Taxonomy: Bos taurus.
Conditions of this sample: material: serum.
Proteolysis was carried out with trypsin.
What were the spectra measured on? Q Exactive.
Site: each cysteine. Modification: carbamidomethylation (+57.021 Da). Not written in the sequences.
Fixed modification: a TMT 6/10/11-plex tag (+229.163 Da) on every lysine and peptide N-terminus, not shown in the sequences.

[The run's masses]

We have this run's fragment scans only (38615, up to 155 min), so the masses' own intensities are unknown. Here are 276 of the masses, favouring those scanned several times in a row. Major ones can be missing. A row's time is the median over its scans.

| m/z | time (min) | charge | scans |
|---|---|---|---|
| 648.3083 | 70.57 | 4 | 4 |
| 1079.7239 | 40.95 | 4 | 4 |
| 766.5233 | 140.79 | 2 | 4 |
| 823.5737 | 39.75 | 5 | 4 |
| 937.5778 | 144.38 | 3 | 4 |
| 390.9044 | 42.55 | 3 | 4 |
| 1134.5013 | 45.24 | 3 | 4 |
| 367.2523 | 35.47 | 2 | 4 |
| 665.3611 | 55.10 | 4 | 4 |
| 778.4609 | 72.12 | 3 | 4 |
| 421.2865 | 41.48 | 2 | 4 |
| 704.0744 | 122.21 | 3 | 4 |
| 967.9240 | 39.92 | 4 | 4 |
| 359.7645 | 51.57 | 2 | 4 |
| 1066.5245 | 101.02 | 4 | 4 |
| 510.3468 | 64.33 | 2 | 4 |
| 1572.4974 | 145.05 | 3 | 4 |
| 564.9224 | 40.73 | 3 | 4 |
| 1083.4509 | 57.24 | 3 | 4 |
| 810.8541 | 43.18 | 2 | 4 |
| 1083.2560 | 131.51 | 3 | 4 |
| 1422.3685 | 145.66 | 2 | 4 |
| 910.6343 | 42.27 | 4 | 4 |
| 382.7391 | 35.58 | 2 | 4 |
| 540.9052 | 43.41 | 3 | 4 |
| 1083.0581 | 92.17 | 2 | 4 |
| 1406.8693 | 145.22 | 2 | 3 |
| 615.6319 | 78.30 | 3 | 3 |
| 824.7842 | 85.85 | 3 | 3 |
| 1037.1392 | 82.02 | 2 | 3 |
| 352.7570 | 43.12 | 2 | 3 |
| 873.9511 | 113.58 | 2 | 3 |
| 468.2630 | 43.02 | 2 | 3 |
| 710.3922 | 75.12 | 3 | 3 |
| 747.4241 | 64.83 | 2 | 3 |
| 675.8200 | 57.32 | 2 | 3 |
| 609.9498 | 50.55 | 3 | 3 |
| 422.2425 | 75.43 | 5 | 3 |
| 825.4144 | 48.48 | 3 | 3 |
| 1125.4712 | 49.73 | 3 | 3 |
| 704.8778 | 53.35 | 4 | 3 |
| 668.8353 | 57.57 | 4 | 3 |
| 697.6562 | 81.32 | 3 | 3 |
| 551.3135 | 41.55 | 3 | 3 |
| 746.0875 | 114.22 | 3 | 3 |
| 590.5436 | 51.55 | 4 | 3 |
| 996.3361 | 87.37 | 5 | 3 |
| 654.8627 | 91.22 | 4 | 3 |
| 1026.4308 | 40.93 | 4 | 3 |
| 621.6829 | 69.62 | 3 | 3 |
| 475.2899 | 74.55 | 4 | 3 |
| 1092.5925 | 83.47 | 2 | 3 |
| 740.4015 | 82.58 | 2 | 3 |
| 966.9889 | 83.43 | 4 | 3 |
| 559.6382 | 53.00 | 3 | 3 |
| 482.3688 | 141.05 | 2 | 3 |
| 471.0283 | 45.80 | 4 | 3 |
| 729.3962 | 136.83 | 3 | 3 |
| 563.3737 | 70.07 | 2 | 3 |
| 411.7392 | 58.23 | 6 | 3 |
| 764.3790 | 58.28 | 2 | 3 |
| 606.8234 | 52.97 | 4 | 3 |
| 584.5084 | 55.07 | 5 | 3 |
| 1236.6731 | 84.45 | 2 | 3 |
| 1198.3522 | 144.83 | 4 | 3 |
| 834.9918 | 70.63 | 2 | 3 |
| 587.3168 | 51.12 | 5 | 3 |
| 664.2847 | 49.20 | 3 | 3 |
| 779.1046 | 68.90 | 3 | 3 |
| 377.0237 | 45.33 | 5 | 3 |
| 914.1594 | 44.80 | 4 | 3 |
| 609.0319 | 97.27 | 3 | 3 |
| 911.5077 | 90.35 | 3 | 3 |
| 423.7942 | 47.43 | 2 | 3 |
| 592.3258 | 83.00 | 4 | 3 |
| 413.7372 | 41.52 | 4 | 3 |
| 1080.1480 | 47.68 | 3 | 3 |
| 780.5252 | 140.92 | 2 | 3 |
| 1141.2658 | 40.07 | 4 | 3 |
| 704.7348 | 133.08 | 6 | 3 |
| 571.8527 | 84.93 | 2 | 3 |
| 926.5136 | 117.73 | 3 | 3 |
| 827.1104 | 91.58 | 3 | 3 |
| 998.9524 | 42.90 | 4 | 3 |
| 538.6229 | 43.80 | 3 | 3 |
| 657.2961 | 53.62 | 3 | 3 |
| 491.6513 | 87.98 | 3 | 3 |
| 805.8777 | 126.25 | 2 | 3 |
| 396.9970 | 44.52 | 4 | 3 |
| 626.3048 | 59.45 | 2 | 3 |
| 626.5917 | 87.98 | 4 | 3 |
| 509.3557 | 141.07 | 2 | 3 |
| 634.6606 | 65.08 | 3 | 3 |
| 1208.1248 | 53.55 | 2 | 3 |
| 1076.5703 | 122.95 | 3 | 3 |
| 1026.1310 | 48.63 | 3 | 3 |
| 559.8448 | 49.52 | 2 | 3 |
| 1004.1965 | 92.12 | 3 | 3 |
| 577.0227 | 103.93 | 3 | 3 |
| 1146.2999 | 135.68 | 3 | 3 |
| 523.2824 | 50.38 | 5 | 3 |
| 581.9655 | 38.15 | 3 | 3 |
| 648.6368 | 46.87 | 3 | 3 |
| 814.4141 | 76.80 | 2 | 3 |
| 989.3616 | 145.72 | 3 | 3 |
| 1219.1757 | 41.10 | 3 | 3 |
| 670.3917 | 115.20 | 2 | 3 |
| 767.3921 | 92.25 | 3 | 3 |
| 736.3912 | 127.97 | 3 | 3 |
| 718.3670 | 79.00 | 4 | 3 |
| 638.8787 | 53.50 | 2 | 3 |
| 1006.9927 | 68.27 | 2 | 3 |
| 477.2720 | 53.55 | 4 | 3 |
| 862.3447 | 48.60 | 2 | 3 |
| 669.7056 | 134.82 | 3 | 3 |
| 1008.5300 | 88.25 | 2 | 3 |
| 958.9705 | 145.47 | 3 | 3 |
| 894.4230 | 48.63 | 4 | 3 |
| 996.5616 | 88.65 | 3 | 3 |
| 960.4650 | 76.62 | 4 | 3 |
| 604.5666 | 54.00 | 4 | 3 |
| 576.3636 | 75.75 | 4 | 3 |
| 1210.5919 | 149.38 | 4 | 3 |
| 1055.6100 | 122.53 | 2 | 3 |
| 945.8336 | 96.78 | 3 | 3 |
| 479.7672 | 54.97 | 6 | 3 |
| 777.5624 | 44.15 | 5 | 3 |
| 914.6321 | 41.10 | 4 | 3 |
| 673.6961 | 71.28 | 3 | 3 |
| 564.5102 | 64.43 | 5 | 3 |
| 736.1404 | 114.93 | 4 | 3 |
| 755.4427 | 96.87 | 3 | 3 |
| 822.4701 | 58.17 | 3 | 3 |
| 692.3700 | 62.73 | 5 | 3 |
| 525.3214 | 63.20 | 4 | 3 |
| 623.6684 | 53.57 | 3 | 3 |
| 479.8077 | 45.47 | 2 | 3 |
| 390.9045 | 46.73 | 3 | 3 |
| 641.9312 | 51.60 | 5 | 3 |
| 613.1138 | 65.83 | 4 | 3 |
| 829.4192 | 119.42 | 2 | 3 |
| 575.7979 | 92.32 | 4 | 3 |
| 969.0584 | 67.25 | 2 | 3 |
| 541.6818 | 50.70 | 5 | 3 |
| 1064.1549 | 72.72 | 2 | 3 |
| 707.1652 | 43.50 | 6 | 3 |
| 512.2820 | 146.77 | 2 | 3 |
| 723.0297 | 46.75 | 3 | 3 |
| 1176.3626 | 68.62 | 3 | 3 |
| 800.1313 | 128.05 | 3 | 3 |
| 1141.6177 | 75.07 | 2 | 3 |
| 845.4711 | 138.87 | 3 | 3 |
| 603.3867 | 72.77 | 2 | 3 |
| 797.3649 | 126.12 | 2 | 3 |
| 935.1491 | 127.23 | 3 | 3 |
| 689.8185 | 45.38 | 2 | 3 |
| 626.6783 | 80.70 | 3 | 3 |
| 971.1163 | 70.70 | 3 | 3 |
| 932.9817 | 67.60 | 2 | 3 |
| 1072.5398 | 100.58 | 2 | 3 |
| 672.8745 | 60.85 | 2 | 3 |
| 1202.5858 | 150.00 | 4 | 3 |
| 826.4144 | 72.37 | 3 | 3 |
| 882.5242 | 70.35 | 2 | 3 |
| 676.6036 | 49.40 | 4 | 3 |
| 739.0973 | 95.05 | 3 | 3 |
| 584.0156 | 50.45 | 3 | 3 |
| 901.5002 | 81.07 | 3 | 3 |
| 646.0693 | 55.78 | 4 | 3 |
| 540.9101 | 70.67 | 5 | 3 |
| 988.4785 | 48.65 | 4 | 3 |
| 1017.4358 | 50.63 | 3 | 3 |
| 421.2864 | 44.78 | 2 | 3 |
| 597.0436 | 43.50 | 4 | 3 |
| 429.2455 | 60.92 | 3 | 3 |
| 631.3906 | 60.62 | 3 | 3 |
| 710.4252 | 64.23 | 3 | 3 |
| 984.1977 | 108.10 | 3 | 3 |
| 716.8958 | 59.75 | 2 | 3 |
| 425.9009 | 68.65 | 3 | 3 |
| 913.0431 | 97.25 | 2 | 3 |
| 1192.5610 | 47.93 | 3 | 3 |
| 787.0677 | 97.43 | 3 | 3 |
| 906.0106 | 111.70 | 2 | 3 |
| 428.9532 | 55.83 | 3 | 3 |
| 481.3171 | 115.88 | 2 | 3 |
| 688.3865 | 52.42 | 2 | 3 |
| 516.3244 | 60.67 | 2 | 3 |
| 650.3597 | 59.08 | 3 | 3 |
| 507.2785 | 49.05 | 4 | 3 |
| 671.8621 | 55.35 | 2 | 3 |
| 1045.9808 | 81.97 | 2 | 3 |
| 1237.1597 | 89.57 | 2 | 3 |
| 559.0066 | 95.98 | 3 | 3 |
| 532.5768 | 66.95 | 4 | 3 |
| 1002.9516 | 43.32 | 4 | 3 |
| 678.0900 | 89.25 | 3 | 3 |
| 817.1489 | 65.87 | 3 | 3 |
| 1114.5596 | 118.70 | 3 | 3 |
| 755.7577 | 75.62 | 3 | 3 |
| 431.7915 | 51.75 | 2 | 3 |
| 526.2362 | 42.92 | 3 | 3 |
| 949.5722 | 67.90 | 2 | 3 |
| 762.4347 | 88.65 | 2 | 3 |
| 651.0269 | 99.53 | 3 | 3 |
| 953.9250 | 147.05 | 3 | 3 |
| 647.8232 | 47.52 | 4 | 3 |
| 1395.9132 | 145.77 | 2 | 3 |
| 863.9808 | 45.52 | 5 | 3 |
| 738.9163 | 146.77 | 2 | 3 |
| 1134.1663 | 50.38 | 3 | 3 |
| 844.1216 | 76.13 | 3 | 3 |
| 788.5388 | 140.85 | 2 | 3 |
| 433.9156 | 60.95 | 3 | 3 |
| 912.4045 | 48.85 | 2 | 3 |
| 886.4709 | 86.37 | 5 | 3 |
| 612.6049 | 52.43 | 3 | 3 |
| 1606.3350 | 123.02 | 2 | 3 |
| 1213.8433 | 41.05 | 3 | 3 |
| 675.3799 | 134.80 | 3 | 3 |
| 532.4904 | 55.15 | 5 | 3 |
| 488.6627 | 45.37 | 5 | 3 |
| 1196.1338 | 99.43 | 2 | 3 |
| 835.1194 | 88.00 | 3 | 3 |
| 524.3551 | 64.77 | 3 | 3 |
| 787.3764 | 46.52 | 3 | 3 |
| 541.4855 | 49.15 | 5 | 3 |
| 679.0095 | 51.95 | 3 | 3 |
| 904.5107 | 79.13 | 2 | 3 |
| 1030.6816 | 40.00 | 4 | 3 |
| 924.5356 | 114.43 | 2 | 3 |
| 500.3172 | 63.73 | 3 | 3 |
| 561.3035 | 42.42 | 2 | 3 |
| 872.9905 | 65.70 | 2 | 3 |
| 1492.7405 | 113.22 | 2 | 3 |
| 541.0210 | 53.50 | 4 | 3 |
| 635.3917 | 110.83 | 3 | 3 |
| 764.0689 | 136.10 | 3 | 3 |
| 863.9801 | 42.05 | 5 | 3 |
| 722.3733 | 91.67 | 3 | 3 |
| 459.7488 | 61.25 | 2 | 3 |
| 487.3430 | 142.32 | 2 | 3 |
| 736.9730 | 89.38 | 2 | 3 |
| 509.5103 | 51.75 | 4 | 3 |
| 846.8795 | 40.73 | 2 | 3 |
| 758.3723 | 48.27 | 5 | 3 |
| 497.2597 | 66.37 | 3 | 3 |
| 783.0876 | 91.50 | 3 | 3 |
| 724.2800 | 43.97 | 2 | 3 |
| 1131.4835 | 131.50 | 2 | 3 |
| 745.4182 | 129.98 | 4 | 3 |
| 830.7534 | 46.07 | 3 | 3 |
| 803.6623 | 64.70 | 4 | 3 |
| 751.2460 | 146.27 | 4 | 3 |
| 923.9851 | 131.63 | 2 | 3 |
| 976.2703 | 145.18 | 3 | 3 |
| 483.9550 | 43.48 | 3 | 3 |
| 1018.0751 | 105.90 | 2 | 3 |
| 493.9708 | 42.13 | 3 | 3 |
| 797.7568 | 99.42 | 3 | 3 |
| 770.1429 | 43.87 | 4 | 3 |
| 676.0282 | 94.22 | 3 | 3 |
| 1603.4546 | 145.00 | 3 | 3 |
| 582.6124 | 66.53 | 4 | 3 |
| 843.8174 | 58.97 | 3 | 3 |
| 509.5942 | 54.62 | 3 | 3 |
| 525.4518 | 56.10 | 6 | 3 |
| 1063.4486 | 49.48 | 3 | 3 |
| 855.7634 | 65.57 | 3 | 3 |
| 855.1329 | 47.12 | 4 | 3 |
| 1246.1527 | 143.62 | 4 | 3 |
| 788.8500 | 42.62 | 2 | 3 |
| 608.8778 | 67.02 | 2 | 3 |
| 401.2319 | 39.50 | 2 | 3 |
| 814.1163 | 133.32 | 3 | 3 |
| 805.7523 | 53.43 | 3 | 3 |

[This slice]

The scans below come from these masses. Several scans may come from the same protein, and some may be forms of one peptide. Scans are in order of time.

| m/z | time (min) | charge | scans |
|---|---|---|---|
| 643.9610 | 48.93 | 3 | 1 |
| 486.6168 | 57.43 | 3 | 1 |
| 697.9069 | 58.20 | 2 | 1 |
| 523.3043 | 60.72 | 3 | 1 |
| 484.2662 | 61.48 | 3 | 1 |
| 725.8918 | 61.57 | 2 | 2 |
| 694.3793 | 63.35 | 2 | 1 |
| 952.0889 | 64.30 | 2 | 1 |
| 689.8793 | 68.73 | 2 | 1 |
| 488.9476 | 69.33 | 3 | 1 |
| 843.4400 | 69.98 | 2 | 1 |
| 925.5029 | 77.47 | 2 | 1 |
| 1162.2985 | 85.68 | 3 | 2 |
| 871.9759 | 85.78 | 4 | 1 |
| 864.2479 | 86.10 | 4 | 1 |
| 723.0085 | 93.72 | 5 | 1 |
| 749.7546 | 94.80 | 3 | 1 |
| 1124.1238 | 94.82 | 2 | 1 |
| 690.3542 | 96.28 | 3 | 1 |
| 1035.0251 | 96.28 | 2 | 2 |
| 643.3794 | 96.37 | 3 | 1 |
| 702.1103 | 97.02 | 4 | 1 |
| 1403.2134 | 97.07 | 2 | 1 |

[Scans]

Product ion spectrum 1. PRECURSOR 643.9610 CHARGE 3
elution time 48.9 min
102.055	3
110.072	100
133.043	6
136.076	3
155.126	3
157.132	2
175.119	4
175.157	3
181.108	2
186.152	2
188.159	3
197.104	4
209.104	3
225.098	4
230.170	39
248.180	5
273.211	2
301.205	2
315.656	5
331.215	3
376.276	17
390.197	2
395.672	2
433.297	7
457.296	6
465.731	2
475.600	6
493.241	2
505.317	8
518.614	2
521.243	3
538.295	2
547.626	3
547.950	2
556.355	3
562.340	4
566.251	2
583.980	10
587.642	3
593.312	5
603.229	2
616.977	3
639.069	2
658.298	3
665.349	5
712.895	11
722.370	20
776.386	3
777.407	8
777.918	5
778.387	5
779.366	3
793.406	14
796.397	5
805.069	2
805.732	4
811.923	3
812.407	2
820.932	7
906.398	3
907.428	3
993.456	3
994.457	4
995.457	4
Fragment assignments:
ion	m/z
y1 +K	376.28
y2 +G	433.30
y3 +E	562.34
b1 +C	390.20
b2 +M	521.24
b3 +H	658.30
b8(2+)	603.23
a2	493.24
imm. E	102.06
imm. H	110.07
imm. C(cam)	133.04
imm. Y	136.08
tag ion	230.17
Top candidate: CMHCSGENYEGK - 0.99

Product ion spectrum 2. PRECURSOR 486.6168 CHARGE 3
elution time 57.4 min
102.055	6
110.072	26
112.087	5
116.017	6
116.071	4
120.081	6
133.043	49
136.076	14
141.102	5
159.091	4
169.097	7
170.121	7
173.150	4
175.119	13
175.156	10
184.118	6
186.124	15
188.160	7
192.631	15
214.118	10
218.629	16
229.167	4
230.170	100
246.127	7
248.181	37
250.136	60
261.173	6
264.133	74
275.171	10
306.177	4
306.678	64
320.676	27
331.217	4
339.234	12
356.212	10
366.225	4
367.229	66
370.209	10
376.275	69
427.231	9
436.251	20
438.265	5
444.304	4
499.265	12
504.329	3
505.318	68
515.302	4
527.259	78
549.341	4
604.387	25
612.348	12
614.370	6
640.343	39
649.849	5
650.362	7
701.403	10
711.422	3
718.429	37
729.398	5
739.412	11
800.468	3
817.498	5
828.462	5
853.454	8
Fragment assignments:
ion	m/z
y1 +K	376.28
y2 +E	505.32
y3 +V	604.39
y4 +N	718.43
y5 +V	817.50
b1 +H	367.23
b1(2+)	184.12
b2 +C	527.26
b2(2+)	264.13
b3 +L	640.34
b3(2+)	320.68
b4 +V	739.41
b4(2+)	370.21
b5 +N	853.45
b5(2+)	427.23
y4-17	701.40
y5-17	800.47
a1	339.23
a2	499.27
a3	612.35
int(VN-28)	186.12
int(VN)	214.12
imm. E	102.06
imm. H	110.07
imm. C(cam)	133.04
tag ion	230.17
Top candidate: HCLVNVEK selected as M+1 - 0.99

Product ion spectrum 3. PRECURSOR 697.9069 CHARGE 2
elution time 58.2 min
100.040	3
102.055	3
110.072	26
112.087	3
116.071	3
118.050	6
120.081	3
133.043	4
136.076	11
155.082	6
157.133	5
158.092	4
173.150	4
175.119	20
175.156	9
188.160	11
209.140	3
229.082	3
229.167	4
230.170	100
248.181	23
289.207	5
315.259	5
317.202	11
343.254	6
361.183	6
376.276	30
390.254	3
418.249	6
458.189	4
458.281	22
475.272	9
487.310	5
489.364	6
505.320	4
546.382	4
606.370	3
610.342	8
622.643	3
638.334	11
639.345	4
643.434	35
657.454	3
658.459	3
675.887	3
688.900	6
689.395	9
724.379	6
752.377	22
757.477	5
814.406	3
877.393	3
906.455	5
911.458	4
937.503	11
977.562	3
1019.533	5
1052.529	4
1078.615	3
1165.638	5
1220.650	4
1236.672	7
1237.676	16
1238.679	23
Fragment assignments:
ion	m/z
y1 +K	376.28
y2 +L	489.36
y3 +G	546.38
y4 +P	643.43
y5 +N	757.48
y7 +GY	977.56
y8 +T	1078.62
b1 +S	317.20
b2 +T	418.25
b3 +G	475.27
b4 +Y	638.33
b5 +N	752.38
b7 +PG	906.46
b8 +L	1019.53
a1	289.21
a2	390.25
a4	610.34
a5	724.38
prec-18(2+)	688.90
prec-17(2+)	689.40
imm. Y	136.08
tag ion	230.17
Top candidate: STGYNPGLK - 0.99

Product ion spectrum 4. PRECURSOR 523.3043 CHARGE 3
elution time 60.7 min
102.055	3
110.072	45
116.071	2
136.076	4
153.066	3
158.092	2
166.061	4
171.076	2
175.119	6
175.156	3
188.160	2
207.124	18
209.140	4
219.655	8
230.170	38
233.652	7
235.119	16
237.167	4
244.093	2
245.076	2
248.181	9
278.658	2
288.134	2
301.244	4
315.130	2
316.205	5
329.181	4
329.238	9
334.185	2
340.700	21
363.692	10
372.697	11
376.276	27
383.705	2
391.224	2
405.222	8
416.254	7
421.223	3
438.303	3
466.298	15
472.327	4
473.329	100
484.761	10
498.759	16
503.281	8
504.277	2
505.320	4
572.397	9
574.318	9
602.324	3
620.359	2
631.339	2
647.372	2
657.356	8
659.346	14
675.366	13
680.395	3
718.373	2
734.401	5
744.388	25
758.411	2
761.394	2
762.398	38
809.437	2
Fragment assignments:
ion	m/z
y1 +K	376.28
y2 +P	473.33
y2(2+)	237.17
y3 +V	572.40
b1 +W	416.25
b2 +S	503.28
b3 +A	574.32
b4 +T	675.37
b5 +S	762.40
b7(2+) +PH	498.76
b4-18	657.36
b5-18	744.39
a4	647.37
a5	734.40
int(PH-28)	207.12
int(PH)	235.12
int(PHV)	334.19
imm. H	110.07
tag ion	230.17
Top candidate: WSATSPHVPK - 0.99

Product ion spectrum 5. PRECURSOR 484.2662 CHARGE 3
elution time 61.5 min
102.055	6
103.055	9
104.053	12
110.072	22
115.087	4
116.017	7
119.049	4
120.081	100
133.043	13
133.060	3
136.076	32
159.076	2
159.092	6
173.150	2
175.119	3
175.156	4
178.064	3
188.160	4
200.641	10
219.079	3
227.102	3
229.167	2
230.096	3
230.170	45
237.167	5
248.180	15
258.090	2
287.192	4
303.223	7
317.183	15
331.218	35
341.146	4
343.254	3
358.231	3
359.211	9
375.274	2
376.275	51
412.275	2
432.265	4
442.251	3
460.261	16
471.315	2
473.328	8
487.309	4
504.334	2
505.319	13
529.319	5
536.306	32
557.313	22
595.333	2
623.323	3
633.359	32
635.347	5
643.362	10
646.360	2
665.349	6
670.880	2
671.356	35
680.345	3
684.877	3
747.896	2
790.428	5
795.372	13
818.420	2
Fragment assignments:
ion	m/z
y1 +K	376.28
y2 +C	536.31
y3 +P	633.36
y3(2+)	317.18
b1 +T	331.22
b3 +PE	557.31
b4 +N	671.36
b5 +F	818.42
a1	303.22
a3	529.32
a4	643.36
a5	790.43
int(PE)	227.10
int(PC-28)	230.10
int(PC)	258.09
int(PEN)	341.15
imm. E	102.06
imm. F	120.08
imm. C(cam)	133.04
tag ion	230.17
Top candidate: TPENFPCK - 0.90

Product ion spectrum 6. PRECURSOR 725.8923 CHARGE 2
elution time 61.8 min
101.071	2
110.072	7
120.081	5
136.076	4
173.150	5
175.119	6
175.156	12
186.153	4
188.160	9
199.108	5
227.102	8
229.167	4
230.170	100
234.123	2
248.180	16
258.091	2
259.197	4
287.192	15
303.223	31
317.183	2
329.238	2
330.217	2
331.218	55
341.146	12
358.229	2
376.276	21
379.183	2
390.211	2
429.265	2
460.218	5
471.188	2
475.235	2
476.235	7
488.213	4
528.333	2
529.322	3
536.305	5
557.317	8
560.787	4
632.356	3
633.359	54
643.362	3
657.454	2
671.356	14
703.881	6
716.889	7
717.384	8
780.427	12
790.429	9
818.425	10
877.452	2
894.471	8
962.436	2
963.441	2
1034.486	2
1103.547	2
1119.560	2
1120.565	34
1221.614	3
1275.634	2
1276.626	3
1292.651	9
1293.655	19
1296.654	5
Same neutral mass as scan 5, in a different charge state and at about the same time. Recurring here: that scan's b1, b3, b4, b5, y1, y2 and y3.
Fragment assignments:
ion	m/z
y1 +K	376.28
y2 +C	536.31
y3 +P	633.36
y4 +F	780.43
y5 +N	894.47
y7 +PE	1120.57
y7(2+)	560.79
b1 +T	331.22
b3 +PE	557.32
b4 +N	671.36
b5 +F	818.43
y5-17	877.45
y7-17	1103.55
a1	303.22
a3	529.32
a4	643.36
a5	790.43
prec-18(2+)	716.89
prec-17(2+)	717.38
int(PE-28)	199.11
int(PE)	227.10
int(PC)	258.09
int(PEN)	341.15
int(PENF)	488.21
imm. F	120.08
tag ion	230.17
Top candidate: TPENFPCK - 0.99

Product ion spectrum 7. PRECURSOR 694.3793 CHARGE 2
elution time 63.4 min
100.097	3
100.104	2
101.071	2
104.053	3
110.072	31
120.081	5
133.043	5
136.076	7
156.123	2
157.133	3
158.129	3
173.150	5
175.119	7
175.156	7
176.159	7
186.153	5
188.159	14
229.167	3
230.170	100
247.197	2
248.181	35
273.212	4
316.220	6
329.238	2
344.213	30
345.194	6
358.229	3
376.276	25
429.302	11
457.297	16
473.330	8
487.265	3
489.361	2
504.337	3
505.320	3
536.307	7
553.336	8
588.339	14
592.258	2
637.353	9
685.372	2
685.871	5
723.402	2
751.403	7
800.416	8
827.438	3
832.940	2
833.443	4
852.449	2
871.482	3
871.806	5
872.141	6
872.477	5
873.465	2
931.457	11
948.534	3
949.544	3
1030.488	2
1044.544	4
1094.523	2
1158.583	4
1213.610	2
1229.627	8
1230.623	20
Fragment assignments:
ion	m/z
y1 +K	376.28
y2 +C	536.31
y3 +T	637.35
y4 +Y	800.42
y5 +M	931.46
y6 +I	1044.54
b1 +N	344.21
b2 +I	457.30
b3 +M	588.34
b4 +Y	751.40
b5 +T	852.45
a1	316.22
a2	429.30
a4	723.40
prec-18(2+)	685.37
prec-17(2+)	685.87
imm. M	104.05
imm. C(cam)	133.04
imm. Y	136.08
tag ion	230.17
Top candidate: NIMYTCK - 0.99

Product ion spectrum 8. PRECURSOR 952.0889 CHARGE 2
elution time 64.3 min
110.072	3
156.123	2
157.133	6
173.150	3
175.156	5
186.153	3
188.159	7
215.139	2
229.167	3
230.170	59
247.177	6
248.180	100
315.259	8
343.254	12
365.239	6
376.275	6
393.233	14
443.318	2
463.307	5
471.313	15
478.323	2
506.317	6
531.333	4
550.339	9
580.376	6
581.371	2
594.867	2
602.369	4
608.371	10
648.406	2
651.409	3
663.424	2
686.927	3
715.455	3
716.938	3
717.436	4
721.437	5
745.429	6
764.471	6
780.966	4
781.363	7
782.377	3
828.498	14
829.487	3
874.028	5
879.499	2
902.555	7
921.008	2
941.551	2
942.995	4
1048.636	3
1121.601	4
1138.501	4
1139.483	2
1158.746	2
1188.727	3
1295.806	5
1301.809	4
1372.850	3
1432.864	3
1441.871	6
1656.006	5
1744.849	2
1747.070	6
Fragment assignments: -
Top candidate: unknown

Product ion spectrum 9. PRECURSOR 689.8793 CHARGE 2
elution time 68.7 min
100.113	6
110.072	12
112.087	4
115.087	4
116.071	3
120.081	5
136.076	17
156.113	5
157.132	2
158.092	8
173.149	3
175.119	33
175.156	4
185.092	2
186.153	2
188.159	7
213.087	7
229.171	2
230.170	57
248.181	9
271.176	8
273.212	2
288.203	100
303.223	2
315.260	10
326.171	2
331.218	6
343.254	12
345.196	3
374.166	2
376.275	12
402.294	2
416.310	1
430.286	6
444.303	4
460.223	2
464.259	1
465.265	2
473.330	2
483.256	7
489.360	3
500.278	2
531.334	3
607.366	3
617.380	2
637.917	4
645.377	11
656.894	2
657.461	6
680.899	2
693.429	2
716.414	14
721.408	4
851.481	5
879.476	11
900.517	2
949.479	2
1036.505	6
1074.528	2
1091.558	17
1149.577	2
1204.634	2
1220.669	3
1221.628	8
Fragment assignments:
ion	m/z
y1 +R	175.12
y2 +L	288.20
y4 +PD	500.28
y8	949.48
y9 +S	1036.51
b1 +L	343.25
b2 +S	430.29
b3 +T	531.33
b4 +N	645.38
b5 +A	716.41
b6 +Y	879.48
b8 +PD	1091.56
b9 +L	1204.63
y1-17	158.09
y2-17	271.18
y4-17	483.26
b8-17	1074.53
a1	315.26
a2	402.29
a4	617.38
a6	851.48
int(PD-28)	185.09
int(PD)	213.09
int(PDL)	326.17
int(STNA)	374.17
imm. R-17	112.09
imm. Y	136.08
tag ion	230.17
Top candidate: LSTNAYPDLR - 0.99

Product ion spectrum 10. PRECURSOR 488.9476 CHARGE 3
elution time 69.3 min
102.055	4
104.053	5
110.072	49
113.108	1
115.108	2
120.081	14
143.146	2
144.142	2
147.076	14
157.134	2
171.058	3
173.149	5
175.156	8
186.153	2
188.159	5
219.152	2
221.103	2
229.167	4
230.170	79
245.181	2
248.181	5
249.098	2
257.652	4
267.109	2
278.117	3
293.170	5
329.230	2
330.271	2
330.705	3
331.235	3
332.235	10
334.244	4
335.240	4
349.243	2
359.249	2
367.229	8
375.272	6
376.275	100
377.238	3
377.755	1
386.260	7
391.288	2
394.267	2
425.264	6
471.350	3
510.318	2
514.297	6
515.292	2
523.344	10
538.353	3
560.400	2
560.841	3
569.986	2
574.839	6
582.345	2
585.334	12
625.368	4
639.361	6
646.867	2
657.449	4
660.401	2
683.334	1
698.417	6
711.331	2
Fragment assignments:
ion	m/z
y1 +K	376.28
y2(2+) +L	245.18
y3 +A	560.40
y4 +P	657.45
y4(2+)	329.23
y5(2+) +P	377.76
b1 +F	377.24
b4 +CSS	711.33
y1-17	359.25
y2-18	471.35
a1	349.24
a4	683.33
imm. F	120.08
tag ion	230.17
Top candidate: FCSSPPALK - 0.99

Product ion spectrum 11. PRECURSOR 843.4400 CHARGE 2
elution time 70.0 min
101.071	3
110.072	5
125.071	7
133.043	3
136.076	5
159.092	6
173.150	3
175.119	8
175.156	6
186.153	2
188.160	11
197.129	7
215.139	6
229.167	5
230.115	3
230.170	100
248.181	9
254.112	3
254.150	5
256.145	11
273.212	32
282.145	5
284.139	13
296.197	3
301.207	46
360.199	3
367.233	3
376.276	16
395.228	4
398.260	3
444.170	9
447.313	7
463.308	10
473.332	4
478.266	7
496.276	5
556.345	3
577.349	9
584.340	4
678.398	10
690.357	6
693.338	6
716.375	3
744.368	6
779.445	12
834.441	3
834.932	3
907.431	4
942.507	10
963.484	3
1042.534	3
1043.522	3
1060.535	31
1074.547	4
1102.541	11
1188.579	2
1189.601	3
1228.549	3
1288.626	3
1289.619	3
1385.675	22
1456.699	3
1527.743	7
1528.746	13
Fragment assignments:
ion	m/z
y1 +K	376.28
y2 +S	463.31
y3 +N	577.35
y4 +T	678.40
y5 +T	779.45
y6 +Y	942.51
y7 +C	1102.54
y8 +W	1288.63
y9 +P	1385.68
y9(2+)	693.34
b1 +A	301.21
b2 +P	398.26
b3 +W	584.34
b4 +C	744.37
b5 +Y	907.43
a1	273.21
a3	556.35
a4	716.38
prec-18(2+)	834.44
prec-17(2+)	834.93
int(PWC)	444.17
imm. C(cam)	133.04
imm. Y	136.08
imm. W	159.09
tag ion	230.17
y8 isotope	1289.62
Top candidate: APWCYTTNSK - 0.99

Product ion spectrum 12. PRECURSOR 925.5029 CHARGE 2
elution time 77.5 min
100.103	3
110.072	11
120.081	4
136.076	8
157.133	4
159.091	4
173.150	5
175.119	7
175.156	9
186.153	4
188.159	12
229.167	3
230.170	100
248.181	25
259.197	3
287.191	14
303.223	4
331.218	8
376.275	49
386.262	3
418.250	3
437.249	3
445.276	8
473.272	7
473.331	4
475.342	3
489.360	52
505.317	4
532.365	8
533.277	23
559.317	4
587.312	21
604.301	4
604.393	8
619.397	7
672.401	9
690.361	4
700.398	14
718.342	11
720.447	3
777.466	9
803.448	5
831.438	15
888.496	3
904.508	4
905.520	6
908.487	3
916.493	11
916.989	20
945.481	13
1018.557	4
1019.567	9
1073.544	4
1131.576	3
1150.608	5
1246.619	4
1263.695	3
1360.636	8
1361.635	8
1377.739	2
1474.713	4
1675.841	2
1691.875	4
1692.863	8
Fragment assignments:
ion	m/z
y1 +K	376.28
y2 +V	475.34
y3 +G	532.37
y4 +S	619.40
y5 +T	720.45
y6 +G	777.47
y7 +Q	905.52
y8 +N	1019.57
y9 +M	1150.61
y10 +L	1263.70
y11 +N	1377.74
b1 +G	287.19
b2 +W	473.27
b3 +N	587.31
b4 +L	700.40
b5 +M	831.44
b6 +N	945.48
b7 +Q	1073.54
y7-17	888.50
a1	259.20
a2	445.28
a3	559.32
a4	672.40
a5	803.45
prec-18(2+)	916.49
prec-17(2+)	916.99
imm. W	159.09
tag ion	230.17
Top candidate: GWNLMNQGTSGVK - 0.99

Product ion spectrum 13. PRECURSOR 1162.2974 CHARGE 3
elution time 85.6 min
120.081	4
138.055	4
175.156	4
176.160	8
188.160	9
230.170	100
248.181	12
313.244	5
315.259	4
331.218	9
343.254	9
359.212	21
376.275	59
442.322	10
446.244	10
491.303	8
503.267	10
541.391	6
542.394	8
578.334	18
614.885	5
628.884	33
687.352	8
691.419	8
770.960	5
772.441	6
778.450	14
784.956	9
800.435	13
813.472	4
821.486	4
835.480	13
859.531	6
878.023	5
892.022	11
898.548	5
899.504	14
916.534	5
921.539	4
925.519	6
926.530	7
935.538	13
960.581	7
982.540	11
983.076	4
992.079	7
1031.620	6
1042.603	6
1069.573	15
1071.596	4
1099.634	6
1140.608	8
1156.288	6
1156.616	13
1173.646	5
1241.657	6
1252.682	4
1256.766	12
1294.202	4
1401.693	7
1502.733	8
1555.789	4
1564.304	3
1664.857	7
Fragment assignments:
ion	m/z
y1 +K	376.28
y2 +D	491.30
y3 +S	578.33
y4 +L	691.42
y5 +S	778.45
y6 +F	925.52
y7 +G	982.54
y8 +S	1069.57
y9 +A	1140.61
y10 +T	1241.66
y11 +C	1401.69
y12 +T	1502.73
b1 +E	359.21
b2 +S	446.24
b3 +G	503.27
b5 +PS	687.35
b6 +L	800.44
b7 +V	899.50
b8 +K	1256.77
b8(2+)	628.88
b11(2+) +PSQ	784.96
b12(2+) +T	835.48
b13(2+) +L	892.02
b14(2+) +S	935.54
b15(2+) +L	992.08
b16(2+) +T	1042.60
b14-18(2+)	926.53
b15-18(2+)	983.08
a1	331.22
a6	772.44
prec-18(3+)	1156.29
prec-17(3+)	1156.62
imm. F	120.08
tag ion	230.17
Top candidate: ESGPSLVKPSQTLSLTCTASGFSLSDK - 0.99

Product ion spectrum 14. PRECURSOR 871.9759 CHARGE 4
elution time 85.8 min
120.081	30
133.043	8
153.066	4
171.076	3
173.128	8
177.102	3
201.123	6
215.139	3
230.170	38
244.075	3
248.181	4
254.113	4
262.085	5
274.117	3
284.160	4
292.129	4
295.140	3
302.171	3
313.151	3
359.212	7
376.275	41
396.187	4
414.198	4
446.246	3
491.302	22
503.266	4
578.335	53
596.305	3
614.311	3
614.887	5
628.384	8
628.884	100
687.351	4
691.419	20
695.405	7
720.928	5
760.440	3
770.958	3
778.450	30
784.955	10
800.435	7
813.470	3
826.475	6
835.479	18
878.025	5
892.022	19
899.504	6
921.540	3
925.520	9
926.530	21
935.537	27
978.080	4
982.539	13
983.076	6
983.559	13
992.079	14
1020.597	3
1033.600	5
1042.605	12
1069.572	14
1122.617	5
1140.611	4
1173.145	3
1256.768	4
The same neutral mass as scan 13, at another charge and at about the same time. Shared peaks include that scan's y2, y3, y4, y5, y6, y7, y8 and y9.
Fragment assignments:
ion	m/z
y1 +K	376.28
y2 +D	491.30
y3 +S	578.34
y4 +L	691.42
y5 +S	778.45
y6 +F	925.52
y7 +G	982.54
y8 +S	1069.57
y9 +A	1140.61
b1 +E	359.21
b2 +S	446.25
b3 +G	503.27
b5 +PS	687.35
b6 +L	800.44
b7 +V	899.50
b8 +K	1256.77
b8(2+)	628.88
b10(2+) +PS	720.93
b11(2+) +Q	784.96
b12(2+) +T	835.48
b13(2+) +L	892.02
b14(2+) +S	935.54
b15(2+) +L	992.08
b16(2+) +T	1042.61
b17(2+) +C	1122.62
b18(2+) +T	1173.15
y5-18	760.44
b12-18(2+)	826.48
b14-18(2+)	926.53
b15-18(2+)	983.08
b15-17(2+)	983.56
b16-18(2+)	1033.60
int(SL-28)	173.13
int(SL)	201.12
int(TL)	215.14
int(TC-18)	244.08
int(TC)	262.09
int(SGF-18)	274.12
int(TLS-18)	284.16
int(SGF)	292.13
int(PSQ-18)	295.14
int(TLS)	302.17
int(PSQ)	313.15
int(PSQT)	414.20
int(PSQTLS)	614.31
imm. F	120.08
imm. C(cam)	133.04
tag ion	230.17
Top candidate: ESGPSLVKPSQTLSLTCTASGFSLSDK - 0.99

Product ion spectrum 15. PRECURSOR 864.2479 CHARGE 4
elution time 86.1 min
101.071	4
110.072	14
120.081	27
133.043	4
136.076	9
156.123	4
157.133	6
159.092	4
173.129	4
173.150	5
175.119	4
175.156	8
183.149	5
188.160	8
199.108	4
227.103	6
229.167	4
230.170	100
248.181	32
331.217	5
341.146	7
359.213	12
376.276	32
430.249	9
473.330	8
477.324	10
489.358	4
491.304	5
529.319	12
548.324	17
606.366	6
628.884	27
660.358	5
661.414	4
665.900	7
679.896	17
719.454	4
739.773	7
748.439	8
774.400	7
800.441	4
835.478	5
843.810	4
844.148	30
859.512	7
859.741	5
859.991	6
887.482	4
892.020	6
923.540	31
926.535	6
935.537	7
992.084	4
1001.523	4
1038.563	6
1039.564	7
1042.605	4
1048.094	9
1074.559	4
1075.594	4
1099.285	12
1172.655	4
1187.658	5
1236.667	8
Fragment assignments:
ion	m/z
y1 +K	376.28
y2 +T	477.32
y3 +E	606.37
y4 +L	719.45
y6 +GF	923.54
y7 +N(+0.98)	1038.56
y9 +PT	1236.67
y15(2+)	1048.09
b1 +E	359.21
b2 +A	430.25
b3 +V	529.32
b4 +M	660.36
b5 +N	774.40
b6 +I	887.48
b7 +N	1001.52
b8(2+) +K	679.90
b14(3+)	739.77
b17(3+) +PTN(+0.98)	844.15
a1	331.22
prec-17(4+)	859.74
int(PT)	199.11
imm. F	120.08
tag ion	230.17
prec-17(4+) isotope	859.99
y7 isotope	1039.56
Top candidate: EAVMNINKPGSLFKPTN(+0.98)GFLETK selected as M+1 - 0.90

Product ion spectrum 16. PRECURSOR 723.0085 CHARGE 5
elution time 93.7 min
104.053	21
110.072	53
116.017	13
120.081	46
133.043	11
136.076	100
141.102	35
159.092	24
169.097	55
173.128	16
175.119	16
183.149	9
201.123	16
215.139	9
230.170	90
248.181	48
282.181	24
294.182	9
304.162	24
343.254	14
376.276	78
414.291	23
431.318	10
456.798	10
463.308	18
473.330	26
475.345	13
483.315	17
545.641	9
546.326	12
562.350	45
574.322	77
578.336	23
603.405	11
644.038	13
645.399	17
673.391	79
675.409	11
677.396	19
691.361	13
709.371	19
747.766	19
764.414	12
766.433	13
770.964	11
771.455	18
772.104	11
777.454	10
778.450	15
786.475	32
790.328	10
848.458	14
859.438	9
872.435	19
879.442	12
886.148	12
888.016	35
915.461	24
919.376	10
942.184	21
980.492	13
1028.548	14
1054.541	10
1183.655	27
Fragment assignments:
ion	m/z
y1 +K	376.28
y8	1183.66
y9(2+) +K	770.96
y11(2+) +PH	888.02
y16(3+)	766.43
y18(3+) +MD	848.46
y19(3+) +L	886.15
y21(3+) +PA	942.18
b1 +I	343.25
b2 +A	414.29
b3 +C	574.32
b4 +V	673.39
b5 +L	786.48
a3	546.33
a4	645.40
int(PA-28)	141.10
int(PA)	169.10
int(TI)	215.14
int(LPA)	282.18
imm. M	104.05
imm. H	110.07
imm. F	120.08
imm. C(cam)	133.04
imm. Y	136.08
tag ion	230.17
Top candidate: IACVLPALMDGIQSHPHKPFYTIGEK selected as M+1 - 0.98

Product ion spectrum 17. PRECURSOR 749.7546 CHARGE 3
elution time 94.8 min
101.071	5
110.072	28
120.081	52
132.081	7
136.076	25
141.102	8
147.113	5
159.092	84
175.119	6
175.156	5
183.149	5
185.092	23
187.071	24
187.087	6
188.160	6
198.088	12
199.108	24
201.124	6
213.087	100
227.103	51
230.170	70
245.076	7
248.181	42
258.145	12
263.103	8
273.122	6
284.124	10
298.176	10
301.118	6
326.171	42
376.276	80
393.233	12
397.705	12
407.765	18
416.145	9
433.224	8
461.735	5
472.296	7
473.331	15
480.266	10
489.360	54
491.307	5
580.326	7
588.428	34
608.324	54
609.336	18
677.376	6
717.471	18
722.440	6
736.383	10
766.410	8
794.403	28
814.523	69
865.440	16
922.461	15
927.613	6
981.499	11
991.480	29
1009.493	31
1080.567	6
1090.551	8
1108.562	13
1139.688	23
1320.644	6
Fragment assignments:
ion	m/z
y1 +K	376.28
y2 +I	489.36
y3 +V	588.43
y4 +E	717.47
y5 +P	814.52
y5(2+)	407.77
y6 +L	927.61
y8 +PD	1139.69
b1 +Y	393.23
b2 +S	480.27
b3 +Q	608.32
b4 +W	794.40
b5 +A	865.44
b6 +G	922.46
b7 +S	1009.49
b8 +V	1108.56
b10 +PD	1320.64
b7-18	991.48
b8-18	1090.55
a3	580.33
a4	766.41
a7	981.50
a8	1080.57
int(PD-28)	185.09
int(PE-28)	199.11
int(PD)	213.09
int(PE)	227.10
int(PDL)	326.17
imm. Q	101.07
imm. Y	136.08
imm. W	159.09
tag ion	230.17
Top candidate: YSQWAGSVPDLPEVIK - 0.99

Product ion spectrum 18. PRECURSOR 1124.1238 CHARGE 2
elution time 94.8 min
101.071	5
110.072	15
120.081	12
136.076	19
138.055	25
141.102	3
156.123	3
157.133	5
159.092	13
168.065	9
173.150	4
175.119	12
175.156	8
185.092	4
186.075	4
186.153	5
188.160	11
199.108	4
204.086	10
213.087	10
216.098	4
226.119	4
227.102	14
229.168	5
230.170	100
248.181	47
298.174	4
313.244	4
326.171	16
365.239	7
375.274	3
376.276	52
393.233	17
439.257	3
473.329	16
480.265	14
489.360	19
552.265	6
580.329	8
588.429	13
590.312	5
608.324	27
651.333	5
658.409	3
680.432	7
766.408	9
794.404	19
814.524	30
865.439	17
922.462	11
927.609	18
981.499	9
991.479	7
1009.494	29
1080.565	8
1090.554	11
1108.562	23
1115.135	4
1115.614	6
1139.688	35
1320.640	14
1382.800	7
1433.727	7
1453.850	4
Same neutral mass as scan 17, in a different charge state and at about the same time. The peaks in common include scan 17's b8, b10, y1, y2, y3, y5, y6 and y8.
Fragment assignments:
ion	m/z
y1 +K	376.28
y2 +I	489.36
y3 +V	588.43
y5 +PE	814.52
y6 +L	927.61
y8 +PD	1139.69
y11 +GSV	1382.80
y12 +A	1453.85
b1 +Y	393.23
b2 +S	480.27
b3 +Q	608.32
b4 +W	794.40
b5 +A	865.44
b6 +G	922.46
b7 +S	1009.49
b8 +V	1108.56
b10 +PD	1320.64
b11 +L	1433.73
b3-18	590.31
b7-18	991.48
b8-18	1090.55
a1	365.24
a3	580.33
a4	766.41
a7	981.50
a8	1080.57
prec-17(2+)	1115.61
int(PD-28)	185.09
int(PE-28)	199.11
int(PD)	213.09
int(SQ)	216.10
int(PE)	227.10
int(PDL)	326.17
int(LPEV)	439.26
int(PDLPE)	552.27
int(PDLPEV)	651.33
imm. Q	101.07
imm. Y	136.08
imm. W	159.09
tag ion	230.17
Top candidate: YSQWAGSVPDLPEVIK - 0.99

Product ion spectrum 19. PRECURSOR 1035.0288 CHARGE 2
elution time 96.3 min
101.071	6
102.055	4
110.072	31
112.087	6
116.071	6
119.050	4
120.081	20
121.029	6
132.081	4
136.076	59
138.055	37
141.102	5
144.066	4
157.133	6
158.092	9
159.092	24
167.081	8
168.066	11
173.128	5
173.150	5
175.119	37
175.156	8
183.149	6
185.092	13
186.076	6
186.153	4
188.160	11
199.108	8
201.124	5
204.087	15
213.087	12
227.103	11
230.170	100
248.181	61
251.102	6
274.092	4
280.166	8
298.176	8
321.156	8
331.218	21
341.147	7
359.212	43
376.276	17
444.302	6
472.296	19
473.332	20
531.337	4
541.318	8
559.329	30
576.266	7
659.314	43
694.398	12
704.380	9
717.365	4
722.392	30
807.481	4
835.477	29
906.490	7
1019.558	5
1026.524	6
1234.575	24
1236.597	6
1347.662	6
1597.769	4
Fragment assignments:
ion	m/z
y1 +R	175.12
y5	659.31
y10	1234.58
y11 +L	1347.66
b1 +E	359.21
b2 +L	472.30
b3 +S	559.33
b4 +Y	722.39
b5 +L	835.48
b7 +PS	1019.56
y1-17	158.09
y2-17	321.16
b3-18	541.32
b4-18	704.38
a1	331.22
a2	444.30
a3	531.34
a4	694.40
a5	807.48
int(PS-18)	167.08
int(LS-28)	173.13
int(PS)	185.09
int(LS)	201.12
int(SY)	251.10
int(LPS-18)	280.17
int(LPS)	298.18
int(PSLYD)	576.27
imm. E	102.06
imm. R-17	112.09
imm. Y	136.08
tag ion	230.17
Top candidate: ELSYLPSLYDYSAYR - 0.99

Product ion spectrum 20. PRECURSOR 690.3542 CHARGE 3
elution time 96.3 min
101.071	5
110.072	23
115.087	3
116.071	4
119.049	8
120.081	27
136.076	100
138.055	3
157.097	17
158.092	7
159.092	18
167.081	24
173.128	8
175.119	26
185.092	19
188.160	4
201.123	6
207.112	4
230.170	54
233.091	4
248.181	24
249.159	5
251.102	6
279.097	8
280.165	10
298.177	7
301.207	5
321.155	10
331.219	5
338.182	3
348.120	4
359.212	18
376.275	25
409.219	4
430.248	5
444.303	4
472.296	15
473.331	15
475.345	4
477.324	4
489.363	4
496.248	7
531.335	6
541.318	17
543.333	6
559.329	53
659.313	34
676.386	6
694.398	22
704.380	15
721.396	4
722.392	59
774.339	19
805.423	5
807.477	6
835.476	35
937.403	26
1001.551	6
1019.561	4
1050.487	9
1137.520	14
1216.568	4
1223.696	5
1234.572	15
Same neutral mass as scan 19, in a different charge state and at about the same time. The peaks in common include that scan's b2, b3, b4, b5, b7, y1, y5 and y10.
Fragment assignments:
ion	m/z
y1 +R	175.12
y2 +Y	338.18
y3 +A	409.22
y4 +S	496.25
y5 +Y	659.31
y6 +D	774.34
y7 +Y	937.40
y8 +L	1050.49
y9 +S	1137.52
y10 +P	1234.57
b1 +E	359.21
b2 +L	472.30
b3 +S	559.33
b4 +Y	722.39
b5 +L	835.48
b7 +PS	1019.56
y1-17	158.09
y2-17	321.16
y10-18	1216.57
b3-18	541.32
b4-18	704.38
b7-18	1001.55
a1	331.22
a2	444.30
a3	531.34
a4	694.40
a5	807.48
int(PS-28)	157.10
int(PS-18)	167.08
int(LS-28)	173.13
int(PS)	185.09
int(LS)	201.12
int(SY-18)	233.09
int(SY)	251.10
int(YD)	279.10
int(LPS-18)	280.17
int(LPS)	298.18
imm. Y	136.08
tag ion	230.17
Top candidate: ELSYLPSLYDYSAYR - 0.99

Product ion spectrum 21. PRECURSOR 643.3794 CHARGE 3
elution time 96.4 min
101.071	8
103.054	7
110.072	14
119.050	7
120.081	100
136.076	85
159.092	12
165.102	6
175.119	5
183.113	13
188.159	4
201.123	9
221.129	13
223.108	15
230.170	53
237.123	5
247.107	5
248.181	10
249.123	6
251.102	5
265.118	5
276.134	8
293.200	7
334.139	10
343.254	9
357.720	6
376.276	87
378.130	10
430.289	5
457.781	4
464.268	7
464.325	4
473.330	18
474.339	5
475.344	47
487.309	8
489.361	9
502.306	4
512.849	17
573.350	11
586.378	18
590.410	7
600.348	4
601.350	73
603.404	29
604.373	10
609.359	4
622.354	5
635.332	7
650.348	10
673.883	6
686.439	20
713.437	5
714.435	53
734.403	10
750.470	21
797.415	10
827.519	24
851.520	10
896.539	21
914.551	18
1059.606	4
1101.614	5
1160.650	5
Fragment assignments:
ion	m/z
y1 +K	376.28
y2 +V	475.34
y3 +Q	603.40
y4 +F	750.47
y5 +T	851.52
y7 +SY	1101.61
b1 +L	343.25
b2 +S	430.29
b3 +G	487.31
b4 +N	601.35
b5 +I	714.44
b6 +L	827.52
b7 +S	914.55
y3-17	586.38
b7-18	896.54
b8-18	1059.61
b9-18	1160.65
a5	686.44
int(LS-18)	183.11
int(LS)	201.12
int(TF-28)	221.13
int(SY-28)	223.11
int(YT-28)	237.12
int(YT-18)	247.11
int(TF)	249.12
int(SY)	251.10
int(YT)	265.12
int(FQ)	276.13
imm. Q	101.07
imm. F	120.08
imm. Y	136.08
tag ion	230.17
Top candidate: LSGNILSYTFQVK - 0.99

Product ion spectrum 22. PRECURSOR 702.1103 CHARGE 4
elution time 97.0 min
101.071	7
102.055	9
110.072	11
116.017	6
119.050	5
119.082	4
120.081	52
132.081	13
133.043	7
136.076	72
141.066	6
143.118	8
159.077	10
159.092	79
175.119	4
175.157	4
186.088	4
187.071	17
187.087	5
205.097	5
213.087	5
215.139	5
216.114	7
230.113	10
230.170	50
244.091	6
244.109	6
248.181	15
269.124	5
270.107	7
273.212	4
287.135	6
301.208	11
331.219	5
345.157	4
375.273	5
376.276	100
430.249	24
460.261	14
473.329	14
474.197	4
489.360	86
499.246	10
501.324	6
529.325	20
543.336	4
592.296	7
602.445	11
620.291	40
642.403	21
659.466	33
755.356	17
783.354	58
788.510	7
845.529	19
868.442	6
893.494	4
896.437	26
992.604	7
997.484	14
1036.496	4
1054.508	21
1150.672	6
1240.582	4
Fragment assignments:
ion	m/z
y1 +K	376.28
y2 +L	489.36
y3 +L	602.45
y4 +G	659.47
y5 +E	788.51
y6 +G	845.53
y7 +F	992.60
y9 +GT	1150.67
b1 +T	331.22
b2 +E	460.26
b3 +C	620.29
b4 +Y	783.35
b5 +I	896.44
b6 +T	997.48
b7 +G	1054.51
b8 +W	1240.58
b7-18	1036.50
a3	592.30
a4	755.36
a5	868.44
int(TG-18)	141.07
int(TG)	159.08
int(QG)	186.09
int(GE)	187.07
int(FG)	205.10
int(IT)	215.14
int(GW-28)	216.11
int(TQ)	230.11
int(GEG)	244.09
int(GW)	244.11
int(TQG-18)	269.12
int(TQG)	287.14
int(TGW)	345.16
int(WGET)	474.20
imm. Q	101.07
imm. E	102.06
imm. F	120.08
imm. C(cam)	133.04
imm. Y	136.08
imm. W	159.09
tag ion	230.17
Top candidate: TECYITGWGETQGTFGEGLLK - 0.99

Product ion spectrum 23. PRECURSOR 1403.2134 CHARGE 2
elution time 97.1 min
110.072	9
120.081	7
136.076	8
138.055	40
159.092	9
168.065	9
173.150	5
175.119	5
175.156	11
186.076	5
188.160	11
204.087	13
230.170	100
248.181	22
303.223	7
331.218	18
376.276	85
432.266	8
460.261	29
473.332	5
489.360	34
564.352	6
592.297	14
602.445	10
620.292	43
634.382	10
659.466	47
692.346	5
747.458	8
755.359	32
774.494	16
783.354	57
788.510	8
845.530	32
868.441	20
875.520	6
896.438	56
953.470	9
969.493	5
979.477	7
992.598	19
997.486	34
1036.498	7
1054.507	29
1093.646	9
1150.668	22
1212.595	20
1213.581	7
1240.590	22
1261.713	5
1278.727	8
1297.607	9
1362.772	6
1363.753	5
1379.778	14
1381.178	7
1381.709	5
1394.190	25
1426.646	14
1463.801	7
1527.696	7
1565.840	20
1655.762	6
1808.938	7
The same neutral mass as scan 22, at another charge and at about the same time. Recurring here: scan 22's y1, y2, y3, y4, y5, y6, y7 and y9.
Fragment assignments:
ion	m/z
y1 +K	376.28
y2 +L	489.36
y3 +L	602.45
y4 +G	659.47
y5 +E	788.51
y6 +G	845.53
y7 +F	992.60
y8 +T	1093.65
y9 +G	1150.67
y10 +Q	1278.73
y11 +T	1379.78
y13 +GE	1565.84
y15 +GW	1808.94
b1 +T	331.22
b2 +E	460.26
b3 +C	620.29
b4 +Y	783.35
b5 +I	896.44
b6 +T	997.49
b7 +G	1054.51
b8 +W	1240.59
b9 +G	1297.61
b10 +E	1426.65
b11 +T	1527.70
b12 +Q	1655.76
b6-18	979.48
b7-18	1036.50
a1	303.22
a2	432.27
a3	592.30
a4	755.36
a5	868.44
a6	969.49
a8	1212.60
imm. F	120.08
imm. Y	136.08
imm. W	159.09
tag ion	230.17
Top candidate: TECYITGWGETQGTFGEGLLK - 0.99

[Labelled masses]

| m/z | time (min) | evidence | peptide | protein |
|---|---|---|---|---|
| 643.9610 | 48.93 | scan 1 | CMHCSGENYEGK | PLG |
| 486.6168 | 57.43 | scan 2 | HCLVNVEK selected as M+1 | PROS1 |
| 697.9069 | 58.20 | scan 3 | STGYNPGLK | Ig heavy chain variable region (A0A6B9SCN1) |
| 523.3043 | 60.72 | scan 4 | WSATSPHVPK | PLG |
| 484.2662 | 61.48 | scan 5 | TPENFPCK | PLG |
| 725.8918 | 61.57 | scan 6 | TPENFPCK | PLG |
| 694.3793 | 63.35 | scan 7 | NIMYTCK | C7 |
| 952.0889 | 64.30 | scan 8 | unlabelled | - |
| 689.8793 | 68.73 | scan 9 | LSTNAYPDLR | PROS1 |
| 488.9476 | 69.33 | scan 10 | FCSSPPALK | C7 |
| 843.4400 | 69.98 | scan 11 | APWCYTTNSK | a variant or close relative of PLG |
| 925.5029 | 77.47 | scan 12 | GWNLMNQGTSGVK | PROS1 |
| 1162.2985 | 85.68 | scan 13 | ESGPSLVKPSQTLSLTCTASGFSLSDK | Ig heavy chain variable region (A0A6B9SCN1) |
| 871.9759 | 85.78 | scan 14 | ESGPSLVKPSQTLSLTCTASGFSLSDK | Ig heavy chain variable region (A0A6B9SCN1) |
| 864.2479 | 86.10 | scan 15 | EAVMNINKPGSLFKPTN(+0.98)GFLETK selected as M+1 | PROS1 |
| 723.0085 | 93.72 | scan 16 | IACVLPALMDGIQSHPHKPFYTIGEK selected as M+1 | C7 |
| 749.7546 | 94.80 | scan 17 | YSQWAGSVPDLPEVIK | C7 |
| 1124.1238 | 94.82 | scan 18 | YSQWAGSVPDLPEVIK | C7 |
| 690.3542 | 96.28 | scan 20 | ELSYLPSLYDYSAYR | C7 |
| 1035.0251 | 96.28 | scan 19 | ELSYLPSLYDYSAYR | C7 |
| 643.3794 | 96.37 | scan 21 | LSGNILSYTFQVK | C7 |
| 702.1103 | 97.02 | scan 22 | TECYITGWGETQGTFGEGLLK | PLG |
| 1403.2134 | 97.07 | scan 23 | TECYITGWGETQGTFGEGLLK | PLG |

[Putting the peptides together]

- Scans 1, 4, 5, 6, 11, 22 and 23: 5 peptides of Plasminogen (PLG, P06868) or of its close relatives.
- Scans 2, 9, 12 and 15: 4 peptides of Vitamin K-dependent protein S (PROS1, P07224). These scans cover residues 102-111, 402-424, 452-464 and 474-481 of its 675 residues.
- Scans 3, 13 and 14: 2 peptides of Ig heavy chain variable region (A0A6B9SCN1). These scans cover residues 6-32 and 56-64 of its 156 residues.
- Scans 7, 10, 16, 17, 18, 19, 20 and 21: 6 peptides of Complement component C7 (C7, Q29RQ1). These scans cover residues 179-191, 279-293, 403-418, 570-578, 594-600 and 629-654 of its 843 residues.